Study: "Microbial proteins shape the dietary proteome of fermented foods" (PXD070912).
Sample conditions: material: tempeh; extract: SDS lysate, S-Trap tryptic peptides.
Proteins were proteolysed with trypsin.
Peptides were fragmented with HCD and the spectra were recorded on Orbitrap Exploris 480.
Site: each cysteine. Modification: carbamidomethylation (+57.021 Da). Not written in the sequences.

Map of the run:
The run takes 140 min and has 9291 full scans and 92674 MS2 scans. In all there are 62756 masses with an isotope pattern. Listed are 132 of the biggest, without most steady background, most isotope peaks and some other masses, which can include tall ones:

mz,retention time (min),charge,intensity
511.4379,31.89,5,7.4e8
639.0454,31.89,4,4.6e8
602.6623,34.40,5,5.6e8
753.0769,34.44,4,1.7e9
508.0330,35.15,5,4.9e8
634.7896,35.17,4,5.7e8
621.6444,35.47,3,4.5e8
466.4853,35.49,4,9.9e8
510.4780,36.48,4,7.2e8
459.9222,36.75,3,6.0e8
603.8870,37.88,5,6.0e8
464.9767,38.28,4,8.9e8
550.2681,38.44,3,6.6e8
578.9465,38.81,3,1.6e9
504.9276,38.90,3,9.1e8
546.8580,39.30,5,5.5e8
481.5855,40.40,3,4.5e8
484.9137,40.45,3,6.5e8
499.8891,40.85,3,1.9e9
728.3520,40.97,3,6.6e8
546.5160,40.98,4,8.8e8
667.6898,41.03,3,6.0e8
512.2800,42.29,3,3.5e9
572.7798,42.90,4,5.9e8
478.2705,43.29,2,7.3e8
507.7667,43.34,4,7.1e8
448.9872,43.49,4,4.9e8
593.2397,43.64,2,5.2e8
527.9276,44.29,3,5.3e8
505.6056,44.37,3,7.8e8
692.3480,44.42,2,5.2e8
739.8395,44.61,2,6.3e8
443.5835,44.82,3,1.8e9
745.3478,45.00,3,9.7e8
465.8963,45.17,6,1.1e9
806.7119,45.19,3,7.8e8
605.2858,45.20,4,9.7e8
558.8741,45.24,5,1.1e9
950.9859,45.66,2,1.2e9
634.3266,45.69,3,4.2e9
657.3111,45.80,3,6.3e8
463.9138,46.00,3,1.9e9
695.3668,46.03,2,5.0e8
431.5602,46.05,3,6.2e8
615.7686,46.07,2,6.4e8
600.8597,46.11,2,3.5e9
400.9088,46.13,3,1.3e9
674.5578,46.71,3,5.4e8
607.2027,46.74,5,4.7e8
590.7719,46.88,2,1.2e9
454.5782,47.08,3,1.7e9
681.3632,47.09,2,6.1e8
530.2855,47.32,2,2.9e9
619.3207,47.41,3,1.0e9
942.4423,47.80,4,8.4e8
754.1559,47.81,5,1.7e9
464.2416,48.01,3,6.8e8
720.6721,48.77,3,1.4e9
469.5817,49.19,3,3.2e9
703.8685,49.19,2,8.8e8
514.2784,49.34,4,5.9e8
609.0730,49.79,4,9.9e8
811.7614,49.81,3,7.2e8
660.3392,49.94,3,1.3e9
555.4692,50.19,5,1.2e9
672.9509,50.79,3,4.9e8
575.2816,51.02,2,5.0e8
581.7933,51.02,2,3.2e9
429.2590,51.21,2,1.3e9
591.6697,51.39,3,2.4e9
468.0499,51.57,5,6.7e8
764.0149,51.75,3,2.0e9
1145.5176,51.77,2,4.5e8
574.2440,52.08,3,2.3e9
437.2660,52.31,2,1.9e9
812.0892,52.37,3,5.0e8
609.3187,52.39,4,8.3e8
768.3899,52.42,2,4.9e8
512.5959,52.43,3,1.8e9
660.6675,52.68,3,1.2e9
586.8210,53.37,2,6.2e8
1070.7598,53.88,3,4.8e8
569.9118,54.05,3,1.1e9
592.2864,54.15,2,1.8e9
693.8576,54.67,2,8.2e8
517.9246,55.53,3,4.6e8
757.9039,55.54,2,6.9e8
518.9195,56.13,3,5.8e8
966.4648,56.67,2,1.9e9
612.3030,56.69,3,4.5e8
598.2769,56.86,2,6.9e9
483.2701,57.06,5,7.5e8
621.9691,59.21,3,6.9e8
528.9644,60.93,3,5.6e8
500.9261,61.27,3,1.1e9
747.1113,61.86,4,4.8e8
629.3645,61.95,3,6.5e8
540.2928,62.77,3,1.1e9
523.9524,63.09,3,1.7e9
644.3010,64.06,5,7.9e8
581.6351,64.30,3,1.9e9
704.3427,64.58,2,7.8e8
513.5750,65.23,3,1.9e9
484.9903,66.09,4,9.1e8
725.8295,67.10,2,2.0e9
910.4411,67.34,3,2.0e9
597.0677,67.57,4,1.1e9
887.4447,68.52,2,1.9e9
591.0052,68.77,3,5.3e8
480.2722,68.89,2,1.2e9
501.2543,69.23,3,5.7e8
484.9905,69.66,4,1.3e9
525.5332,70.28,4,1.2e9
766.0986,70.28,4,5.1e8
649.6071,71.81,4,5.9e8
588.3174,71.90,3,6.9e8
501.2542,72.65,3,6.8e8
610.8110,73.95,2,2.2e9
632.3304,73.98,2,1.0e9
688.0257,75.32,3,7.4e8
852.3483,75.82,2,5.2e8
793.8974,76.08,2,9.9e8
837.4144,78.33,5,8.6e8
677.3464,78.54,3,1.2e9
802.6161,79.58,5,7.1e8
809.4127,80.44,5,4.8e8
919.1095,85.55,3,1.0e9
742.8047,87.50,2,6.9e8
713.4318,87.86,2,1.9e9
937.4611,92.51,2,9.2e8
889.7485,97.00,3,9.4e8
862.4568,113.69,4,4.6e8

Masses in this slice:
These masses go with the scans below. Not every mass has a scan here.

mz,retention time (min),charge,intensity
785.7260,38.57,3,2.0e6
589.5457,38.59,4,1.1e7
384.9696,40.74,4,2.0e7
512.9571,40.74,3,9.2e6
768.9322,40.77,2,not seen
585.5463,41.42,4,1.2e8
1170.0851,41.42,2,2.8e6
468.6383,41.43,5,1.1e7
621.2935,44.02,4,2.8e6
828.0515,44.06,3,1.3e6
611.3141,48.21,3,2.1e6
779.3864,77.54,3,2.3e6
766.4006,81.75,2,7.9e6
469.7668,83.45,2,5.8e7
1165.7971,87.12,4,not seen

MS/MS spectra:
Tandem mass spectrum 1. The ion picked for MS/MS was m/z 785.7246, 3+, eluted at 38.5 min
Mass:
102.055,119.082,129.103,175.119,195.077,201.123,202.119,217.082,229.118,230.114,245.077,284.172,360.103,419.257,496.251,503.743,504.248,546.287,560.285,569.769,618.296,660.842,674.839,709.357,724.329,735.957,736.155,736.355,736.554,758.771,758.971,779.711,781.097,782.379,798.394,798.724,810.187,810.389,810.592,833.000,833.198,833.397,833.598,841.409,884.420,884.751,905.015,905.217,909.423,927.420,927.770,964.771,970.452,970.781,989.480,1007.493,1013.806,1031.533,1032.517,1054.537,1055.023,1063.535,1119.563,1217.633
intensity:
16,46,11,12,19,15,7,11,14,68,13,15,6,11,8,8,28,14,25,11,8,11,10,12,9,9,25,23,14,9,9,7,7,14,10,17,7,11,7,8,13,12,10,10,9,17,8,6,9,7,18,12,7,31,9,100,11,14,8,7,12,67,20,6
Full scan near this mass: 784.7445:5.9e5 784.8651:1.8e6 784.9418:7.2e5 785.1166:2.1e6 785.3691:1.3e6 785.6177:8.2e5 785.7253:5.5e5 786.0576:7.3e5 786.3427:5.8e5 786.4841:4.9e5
Interpretation: TQPGKEHVM[Oxidation]NPLPQATNPDHK
Probability: 0.90
Assigned peaks: 284.172 (y2 +HK) | 496.251 (y4 +PD) | 782.379 (y7 +ATN) | 1007.493 (y9 +PQ) | 504.248 (y9²⁺) | 1217.633 (y11 +PL) | 1063.535 (y19²⁺) | 709.357 (y19³⁺) | 230.114 (b2 +TQ) | 569.769 (b10²⁺) | 618.296 (b11²⁺ +P) | 674.839 (b12²⁺ +L) | 129.103 (y1-H2O) | 989.480 (y9-H2O) | 1031.533 (y19-CH4SO²⁺) | 1055.023 (y19-NH3²⁺) | 503.743 (b9-H2O²⁺) | 202.119 (a2) | 779.711 (parent-H2O³⁺) | 102.055 (Imm-E)

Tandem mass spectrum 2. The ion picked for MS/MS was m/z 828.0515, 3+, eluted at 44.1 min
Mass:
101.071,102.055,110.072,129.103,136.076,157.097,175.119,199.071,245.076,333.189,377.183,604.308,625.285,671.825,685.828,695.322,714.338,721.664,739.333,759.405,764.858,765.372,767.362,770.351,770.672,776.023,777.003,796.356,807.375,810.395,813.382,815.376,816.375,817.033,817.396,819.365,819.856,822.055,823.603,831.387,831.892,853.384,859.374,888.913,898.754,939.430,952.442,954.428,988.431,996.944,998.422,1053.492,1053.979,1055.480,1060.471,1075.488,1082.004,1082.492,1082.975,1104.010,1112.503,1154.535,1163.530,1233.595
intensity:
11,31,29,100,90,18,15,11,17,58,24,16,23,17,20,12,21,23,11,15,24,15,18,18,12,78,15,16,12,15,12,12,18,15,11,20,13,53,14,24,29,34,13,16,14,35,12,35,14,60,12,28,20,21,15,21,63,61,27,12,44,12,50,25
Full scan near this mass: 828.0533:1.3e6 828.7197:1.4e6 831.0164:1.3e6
Interpretation: GVYGIDTDRQQHGTTGGYAGDTGR
Probability: 0.99
Assigned peaks: 175.119 (y1 +R) | 333.189 (y3 +TG) | 739.333 (y7) | 796.356 (y8 +G) | 853.384 (y9 +G) | 954.428 (y10 +T) | 1055.480 (y11 +T) | 1112.503 (y12 +G) | 625.285 (y13²⁺ +H) | 831.387 (y16²⁺ +RQQ) | 888.913 (y17²⁺ +D) | 939.430 (y18²⁺ +T) | 996.944 (y19²⁺ +D) | 1053.492 (y20²⁺ +I) | 1082.004 (y21²⁺ +G) | 721.664 (y21³⁺) | 1163.530 (y22²⁺ +Y) | 776.023 (y22³⁺) | 157.097 (b2 +GV) | 377.183 (b4 +YG) | 1233.595 (b11) | 685.828 (b12²⁺ +H) | 714.338 (b13²⁺ +G) | 764.858 (b14²⁺ +T) | 815.376 (b15²⁺ +T) | 1075.488 (b21²⁺) | 1154.535 (b23²⁺ +TG) | 988.431 (y19-NH3²⁺) | 129.103 (a2) | 822.055 (parent-H2O³⁺) | 101.071 (Imm-Q) | 110.072 (Imm-H) | 136.076 (Imm-Y) | 831.892 (y16²⁺ 13C)

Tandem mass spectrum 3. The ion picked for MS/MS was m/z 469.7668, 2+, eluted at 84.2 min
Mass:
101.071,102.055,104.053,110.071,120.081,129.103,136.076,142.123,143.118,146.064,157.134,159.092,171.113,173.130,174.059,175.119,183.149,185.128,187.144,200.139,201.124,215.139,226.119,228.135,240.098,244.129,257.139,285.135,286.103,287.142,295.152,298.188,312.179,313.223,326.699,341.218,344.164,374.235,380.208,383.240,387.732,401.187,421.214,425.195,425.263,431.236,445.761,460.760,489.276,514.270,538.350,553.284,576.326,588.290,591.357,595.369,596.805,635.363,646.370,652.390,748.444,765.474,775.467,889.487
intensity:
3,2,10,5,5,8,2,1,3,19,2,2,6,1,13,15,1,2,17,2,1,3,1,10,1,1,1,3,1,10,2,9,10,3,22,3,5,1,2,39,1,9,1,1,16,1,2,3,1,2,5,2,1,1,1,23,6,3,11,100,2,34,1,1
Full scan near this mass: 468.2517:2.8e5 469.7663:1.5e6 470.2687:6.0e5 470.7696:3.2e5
Interpretation: [Acetyl]-MLGGLLHR
Probability: 0.99
Assigned peaks: 175.119 (y1 +R) | 312.179 (y2 +H) | 425.263 (y3 +L) | 538.350 (y4 +L) | 595.369 (y5 +G) | 298.188 (y5²⁺) | 652.390 (y6 +G) | 326.699 (y6²⁺) | 765.474 (y7 +L) | 383.240 (y7²⁺) | 174.059 (b1 +[Acetyl]-M) | 287.142 (b2 +L) | 344.164 (b3 +G) | 401.187 (b4 +G) | 514.270 (b5 +L) | 295.152 (y2-NH3) | 635.363 (y6-NH3) | 748.444 (y7-NH3) | 146.064 (a1) | 460.760 (parent-H2O²⁺) | 143.118 (internal LG-CO) | 171.113 (internal LG) | 228.135 (internal LGG) | 341.218 (internal LGGL) | 104.053 (Imm-M) | 110.071 (Imm-H)

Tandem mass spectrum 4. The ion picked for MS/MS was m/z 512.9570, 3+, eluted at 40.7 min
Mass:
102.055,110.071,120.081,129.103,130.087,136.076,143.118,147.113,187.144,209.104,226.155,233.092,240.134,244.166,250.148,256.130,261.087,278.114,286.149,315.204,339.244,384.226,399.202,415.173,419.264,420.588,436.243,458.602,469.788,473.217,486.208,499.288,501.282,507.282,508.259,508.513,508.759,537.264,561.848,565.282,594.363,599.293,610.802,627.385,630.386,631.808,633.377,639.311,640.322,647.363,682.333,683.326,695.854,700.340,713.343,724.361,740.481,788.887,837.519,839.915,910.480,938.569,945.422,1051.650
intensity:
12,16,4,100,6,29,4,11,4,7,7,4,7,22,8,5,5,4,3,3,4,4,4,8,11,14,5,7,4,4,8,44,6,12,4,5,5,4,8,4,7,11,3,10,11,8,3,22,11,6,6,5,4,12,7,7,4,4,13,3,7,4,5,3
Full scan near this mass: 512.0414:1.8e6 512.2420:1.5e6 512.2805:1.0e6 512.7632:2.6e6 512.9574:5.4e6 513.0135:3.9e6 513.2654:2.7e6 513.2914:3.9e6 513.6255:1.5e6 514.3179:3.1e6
Interpretation: YNHAITPLKPSAPK
Probability: 0.99
Assigned peaks: 147.113 (y1 +K) | 244.166 (y2 +P) | 315.204 (y3 +A) | 499.288 (y5 +PS) | 250.148 (y5²⁺) | 627.385 (y6 +K) | 837.519 (y8 +PL) | 419.264 (y8²⁺) | 938.569 (y9 +T) | 469.788 (y9²⁺) | 1051.650 (y10 +I) | 561.848 (y11²⁺ +A) | 420.588 (y12³⁺ +H) | 458.602 (y13³⁺ +N) | 278.114 (b2 +YN) | 415.173 (b3 +H) | 486.208 (b4 +A) | 599.293 (b5 +I) | 700.340 (b6 +T) | 399.202 (b7²⁺ +P) | 910.480 (b8 +L) | 129.103 (y1-H2O) | 130.087 (y1-NH3) | 226.155 (y2-H2O) | 384.226 (y4-H2O) | 261.087 (b2-NH3) | 682.333 (b6-H2O) | 507.282 (parent-NH3³⁺) | 209.104 (internal HA) | 256.130 (internal PSA) | 594.363 (internal PLKPSA) | 110.071 (Imm-H) | 136.076 (Imm-Y)

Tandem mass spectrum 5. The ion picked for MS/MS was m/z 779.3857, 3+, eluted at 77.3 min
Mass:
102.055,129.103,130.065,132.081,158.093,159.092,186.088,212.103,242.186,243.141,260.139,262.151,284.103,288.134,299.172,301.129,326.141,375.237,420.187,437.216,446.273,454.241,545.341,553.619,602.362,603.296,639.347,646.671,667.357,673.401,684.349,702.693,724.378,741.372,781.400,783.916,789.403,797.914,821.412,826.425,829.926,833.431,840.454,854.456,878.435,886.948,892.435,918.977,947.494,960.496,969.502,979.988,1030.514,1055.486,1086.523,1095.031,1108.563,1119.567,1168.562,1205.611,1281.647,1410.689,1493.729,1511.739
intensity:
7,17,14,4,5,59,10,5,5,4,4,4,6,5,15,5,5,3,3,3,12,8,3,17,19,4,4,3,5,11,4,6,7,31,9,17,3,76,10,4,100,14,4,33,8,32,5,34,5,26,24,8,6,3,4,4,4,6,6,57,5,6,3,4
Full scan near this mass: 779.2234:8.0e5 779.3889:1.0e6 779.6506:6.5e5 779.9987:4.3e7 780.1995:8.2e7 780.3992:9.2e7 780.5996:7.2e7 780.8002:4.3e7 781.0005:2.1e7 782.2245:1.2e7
Interpretation: no peptide assigned

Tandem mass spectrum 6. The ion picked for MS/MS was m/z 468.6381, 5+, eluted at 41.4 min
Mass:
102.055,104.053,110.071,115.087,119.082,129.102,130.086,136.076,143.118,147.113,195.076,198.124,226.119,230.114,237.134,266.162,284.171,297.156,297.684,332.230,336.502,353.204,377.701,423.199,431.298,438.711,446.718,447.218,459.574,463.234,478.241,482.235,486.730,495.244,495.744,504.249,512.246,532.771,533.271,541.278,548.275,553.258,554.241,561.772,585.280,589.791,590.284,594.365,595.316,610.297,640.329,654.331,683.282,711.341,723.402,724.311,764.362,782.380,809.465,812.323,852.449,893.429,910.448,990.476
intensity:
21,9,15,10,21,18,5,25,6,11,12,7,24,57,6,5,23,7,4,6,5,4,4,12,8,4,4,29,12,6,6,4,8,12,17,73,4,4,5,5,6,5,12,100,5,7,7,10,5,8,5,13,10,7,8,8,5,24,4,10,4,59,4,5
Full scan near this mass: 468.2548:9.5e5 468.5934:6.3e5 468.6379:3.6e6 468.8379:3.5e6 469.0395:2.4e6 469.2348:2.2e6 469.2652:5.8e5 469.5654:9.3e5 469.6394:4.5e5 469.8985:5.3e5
Relative to scan 1, this peptide measures about 16.00 Da lighter. Shared peaks include that scan's b2, y2, y7 and y9²⁺. Moved by the same mass, divided by the ion's charge: that scan's b10²⁺ to 561.772.
Interpretation: TQPGKEHVMNPLPQATNPDHK
Probability: 0.90
Assigned peaks: 147.113 (y1 +K) | 284.171 (y2 +H) | 610.297 (y5 +NPD) | 711.341 (y6 +T) | 782.380 (y7 +A) | 910.448 (y8 +Q) | 504.249 (y9²⁺ +P) | 336.502 (y9³⁺) | 230.114 (b2 +TQ) | 561.772 (b10²⁺) | 129.102 (y1-H2O) | 130.086 (y1-NH3) | 266.162 (y2-H2O) | 478.241 (y4-H2O) | 764.362 (y7-H2O) | 446.718 (y8-H2O²⁺) | 495.244 (y9-H2O²⁺) | 990.476 (b9-H2O) | 495.744 (b9-H2O²⁺) | 553.258 (b10-NH3²⁺) | 198.124 (internal QP-CO) | 226.119 (internal QP) | 297.156 (internal PQA) | 512.246 (internal PQATN) | 102.055 (Imm-E) | 104.053 (Imm-M) | 110.071 (Imm-H)
Probable co-eluting peptide: HVADMEEYVGKK (3+), giving 237.134 (b2) | 332.230 (y3) | 423.199 (b4) | 431.298 (y4) | 554.241 (b5) | 594.365 (y5) | 683.282 (b6) | 723.402 (y6) | 812.323 (b7) | 852.449 (y7)

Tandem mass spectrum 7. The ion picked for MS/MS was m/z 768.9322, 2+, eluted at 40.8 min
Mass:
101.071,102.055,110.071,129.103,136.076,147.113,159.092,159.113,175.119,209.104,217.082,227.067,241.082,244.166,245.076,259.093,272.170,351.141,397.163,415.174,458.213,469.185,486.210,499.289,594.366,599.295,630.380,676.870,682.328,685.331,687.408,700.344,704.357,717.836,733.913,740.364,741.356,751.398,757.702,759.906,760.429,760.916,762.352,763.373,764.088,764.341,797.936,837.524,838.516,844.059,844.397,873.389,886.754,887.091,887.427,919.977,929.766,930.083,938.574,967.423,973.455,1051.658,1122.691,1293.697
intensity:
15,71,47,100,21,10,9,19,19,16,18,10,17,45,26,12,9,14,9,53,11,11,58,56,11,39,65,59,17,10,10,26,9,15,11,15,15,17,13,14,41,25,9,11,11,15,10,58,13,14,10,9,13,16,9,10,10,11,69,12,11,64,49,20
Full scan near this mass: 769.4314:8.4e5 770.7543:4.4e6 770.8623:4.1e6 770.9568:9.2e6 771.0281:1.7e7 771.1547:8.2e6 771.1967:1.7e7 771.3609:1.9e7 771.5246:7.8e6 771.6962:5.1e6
Same neutral mass as scan 4, in a different charge state and at about the same time. The peaks in common include that scan's b5, b6, y1, y2, y5, y8, y9 and y10.
Interpretation: YNHAITPLKPSAPK
Probability: 0.99
Assigned peaks: 147.113 (y1 +K) | 244.166 (y2 +P) | 499.289 (y5 +PSA) | 837.524 (y8 +PLK) | 938.574 (y9 +T) | 1051.658 (y10 +I) | 1122.691 (y11 +A) | 630.380 (y12²⁺ +H) | 687.408 (y13²⁺ +N) | 415.174 (b3 +YNH) | 486.210 (b4 +A) | 599.295 (b5 +I) | 700.344 (b6 +T) | 1293.697 (b12) | 129.103 (y1-H2O) | 397.163 (b3-H2O) | 469.185 (b4-NH3) | 682.328 (b6-H2O) | 458.213 (a4) | 209.104 (internal HA) | 594.366 (internal PLKPSA) | 110.071 (Imm-H) | 136.076 (Imm-Y)

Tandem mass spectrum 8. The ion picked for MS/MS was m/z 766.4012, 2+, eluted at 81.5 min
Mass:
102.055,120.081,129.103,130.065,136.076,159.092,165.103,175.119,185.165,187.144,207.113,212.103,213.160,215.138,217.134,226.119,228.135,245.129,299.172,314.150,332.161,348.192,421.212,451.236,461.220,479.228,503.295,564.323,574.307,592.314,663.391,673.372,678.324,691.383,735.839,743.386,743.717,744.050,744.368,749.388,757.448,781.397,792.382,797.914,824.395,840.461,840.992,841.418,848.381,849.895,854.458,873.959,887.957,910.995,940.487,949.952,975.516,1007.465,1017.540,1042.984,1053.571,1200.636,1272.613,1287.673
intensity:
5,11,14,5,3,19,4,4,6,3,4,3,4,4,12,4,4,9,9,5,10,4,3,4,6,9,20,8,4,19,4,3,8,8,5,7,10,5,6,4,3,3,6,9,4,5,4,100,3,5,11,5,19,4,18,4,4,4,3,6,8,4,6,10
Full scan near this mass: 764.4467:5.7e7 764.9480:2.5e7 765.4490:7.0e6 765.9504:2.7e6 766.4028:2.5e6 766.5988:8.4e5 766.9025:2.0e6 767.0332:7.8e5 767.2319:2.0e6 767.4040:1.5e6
Interpretation: PFSFLVPPQESQR
Probability: 0.99
Assigned peaks: 175.119 (y1 +R) | 744.368 (y6) | 841.418 (y7 +P) | 421.212 (y7²⁺) | 940.487 (y8 +V) | 1053.571 (y9 +L) | 1200.636 (y10 +F) | 1287.673 (y11 +S) | 245.129 (b2 +PF) | 332.161 (b3 +S) | 479.228 (b4 +F) | 592.314 (b5 +L) | 691.383 (b6 +V) | 824.395 (y7-NH3) | 314.150 (b3-H2O) | 461.220 (b4-H2O) | 574.307 (b5-H2O) | 673.372 (b6-H2O) | 217.134 (a2) | 451.236 (a4) | 564.323 (a5) | 663.391 (a6) | 185.165 (internal LV-CO) | 213.160 (internal LV) | 226.119 (internal PQ) | 348.192 (internal SFL) | 102.055 (Imm-E) | 120.081 (Imm-F)

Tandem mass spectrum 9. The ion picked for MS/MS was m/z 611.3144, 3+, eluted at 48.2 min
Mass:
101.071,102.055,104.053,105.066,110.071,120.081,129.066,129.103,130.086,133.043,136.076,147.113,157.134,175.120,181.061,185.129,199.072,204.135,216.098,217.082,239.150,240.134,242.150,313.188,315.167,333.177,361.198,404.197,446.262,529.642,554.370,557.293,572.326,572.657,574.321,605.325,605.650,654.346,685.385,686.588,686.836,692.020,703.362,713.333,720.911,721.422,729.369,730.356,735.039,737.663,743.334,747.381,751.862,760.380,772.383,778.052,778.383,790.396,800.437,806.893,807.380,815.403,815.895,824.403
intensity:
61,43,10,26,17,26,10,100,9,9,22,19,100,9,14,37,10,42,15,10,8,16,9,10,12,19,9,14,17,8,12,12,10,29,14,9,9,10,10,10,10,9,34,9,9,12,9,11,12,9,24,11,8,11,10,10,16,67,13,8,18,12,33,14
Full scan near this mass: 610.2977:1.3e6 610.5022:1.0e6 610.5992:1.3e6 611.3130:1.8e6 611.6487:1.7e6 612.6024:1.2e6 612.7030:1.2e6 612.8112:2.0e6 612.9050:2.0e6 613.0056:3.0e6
Interpretation: ALQKIMDNQSEQLEGK
Probability: 0.99
Assigned peaks: 147.113 (y1 +K) | 204.135 (y2 +G) | 333.177 (y3 +E) | 446.262 (y4 +L) | 574.321 (y5 +Q) | 703.362 (y6 +E) | 790.396 (y7 +S) | 760.380 (y13²⁺) | 824.403 (y14²⁺ +Q) | 185.129 (b2 +AL) | 313.188 (b3 +Q) | 554.370 (b5 +KI) | 800.437 (b7 +MD) | 129.103 (y1-H2O) | 130.086 (y1-NH3) | 315.167 (y3-H2O) | 557.293 (y5-NH3) | 772.383 (y7-H2O) | 751.862 (y13-NH3²⁺) | 815.403 (y14-H2O²⁺) | 815.895 (y14-NH3²⁺) | 157.134 (a2) | 199.072 (internal SE-H2O) | 216.098 (internal QS) | 217.082 (internal SE) | 242.150 (internal LQ) | 101.071 (Imm-Q) | 102.055 (Imm-E) | 104.053 (Imm-M)

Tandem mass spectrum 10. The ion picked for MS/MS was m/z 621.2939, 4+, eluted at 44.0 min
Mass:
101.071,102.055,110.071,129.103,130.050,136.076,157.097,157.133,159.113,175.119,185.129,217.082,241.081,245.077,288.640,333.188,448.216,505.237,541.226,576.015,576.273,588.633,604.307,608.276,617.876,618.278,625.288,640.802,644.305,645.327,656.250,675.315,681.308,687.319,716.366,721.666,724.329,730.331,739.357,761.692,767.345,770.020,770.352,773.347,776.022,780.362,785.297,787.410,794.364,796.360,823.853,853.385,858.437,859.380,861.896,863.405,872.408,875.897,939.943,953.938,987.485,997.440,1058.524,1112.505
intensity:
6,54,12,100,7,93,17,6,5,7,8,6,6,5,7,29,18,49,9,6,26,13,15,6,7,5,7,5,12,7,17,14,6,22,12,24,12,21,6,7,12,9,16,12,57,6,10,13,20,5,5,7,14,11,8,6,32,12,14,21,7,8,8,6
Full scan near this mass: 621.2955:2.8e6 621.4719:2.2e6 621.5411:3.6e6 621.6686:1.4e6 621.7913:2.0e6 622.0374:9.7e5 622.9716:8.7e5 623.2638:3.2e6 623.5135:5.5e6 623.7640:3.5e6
The same neutral mass as scan 2, at another charge and at about the same time. The peaks in common include that scan's y1, y3, y8, y9, y12, y13²⁺, y21³⁺ and y22³⁺.
Interpretation: GVYGIDTDRQQHGTTGGYAGDTGR
Probability: 0.99
Assigned peaks: 175.119 (y1 +R) | 333.188 (y3 +TG) | 448.216 (y4 +D) | 505.237 (y5 +G) | 576.273 (y6 +A) | 288.640 (y6²⁺) | 796.360 (y8 +GY) | 853.385 (y9 +G) | 1112.505 (y12 +GTT) | 625.288 (y13²⁺ +H) | 721.666 (y21³⁺) | 776.022 (y22³⁺ +Y) | 157.097 (b2 +GV) | 872.408 (b17²⁺) | 953.938 (b18²⁺ +Y) | 770.020 (b23³⁺) | 863.405 (b17-H2O²⁺) | 129.103 (a2) | 217.082 (internal DT) | 101.071 (Imm-Q) | 110.071 (Imm-H) | 136.076 (Imm-Y) | 770.352 (b23³⁺ 13C)

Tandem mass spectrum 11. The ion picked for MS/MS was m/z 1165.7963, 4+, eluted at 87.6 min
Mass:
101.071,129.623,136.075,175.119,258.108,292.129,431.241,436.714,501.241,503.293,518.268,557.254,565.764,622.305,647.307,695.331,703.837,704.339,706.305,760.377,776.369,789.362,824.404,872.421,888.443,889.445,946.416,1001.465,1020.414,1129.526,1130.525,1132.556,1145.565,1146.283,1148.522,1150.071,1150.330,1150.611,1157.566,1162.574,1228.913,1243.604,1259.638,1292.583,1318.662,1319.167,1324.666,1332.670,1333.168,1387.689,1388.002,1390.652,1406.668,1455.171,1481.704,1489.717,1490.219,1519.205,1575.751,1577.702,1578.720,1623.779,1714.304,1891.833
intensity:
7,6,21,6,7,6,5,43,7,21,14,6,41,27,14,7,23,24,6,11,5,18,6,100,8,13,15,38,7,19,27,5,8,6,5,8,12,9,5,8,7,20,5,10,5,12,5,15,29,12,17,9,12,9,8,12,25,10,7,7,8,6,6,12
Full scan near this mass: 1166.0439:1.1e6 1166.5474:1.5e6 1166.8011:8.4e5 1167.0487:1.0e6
Interpretation: unknown

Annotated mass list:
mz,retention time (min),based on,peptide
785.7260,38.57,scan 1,TQPGKEHVM[Oxidation]NPLPQATNPDHK
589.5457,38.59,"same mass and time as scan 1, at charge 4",TQPGKEHVM[Oxidation]NPLPQATNPDHK
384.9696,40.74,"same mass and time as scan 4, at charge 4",YNHAITPLKPSAPK
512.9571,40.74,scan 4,YNHAITPLKPSAPK
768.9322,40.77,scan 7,YNHAITPLKPSAPK
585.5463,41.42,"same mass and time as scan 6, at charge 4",TQPGKEHVMNPLPQATNPDHK
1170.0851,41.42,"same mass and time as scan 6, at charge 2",TQPGKEHVMNPLPQATNPDHK
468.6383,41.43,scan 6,TQPGKEHVMNPLPQATNPDHK
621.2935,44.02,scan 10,GVYGIDTDRQQHGTTGGYAGDTGR
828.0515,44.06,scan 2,GVYGIDTDRQQHGTTGGYAGDTGR
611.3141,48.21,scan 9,ALQKIMDNQSEQLEGK
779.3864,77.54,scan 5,no label
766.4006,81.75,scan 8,PFSFLVPPQESQR
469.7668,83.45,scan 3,[Acetyl]-MLGGLLHR
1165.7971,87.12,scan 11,no label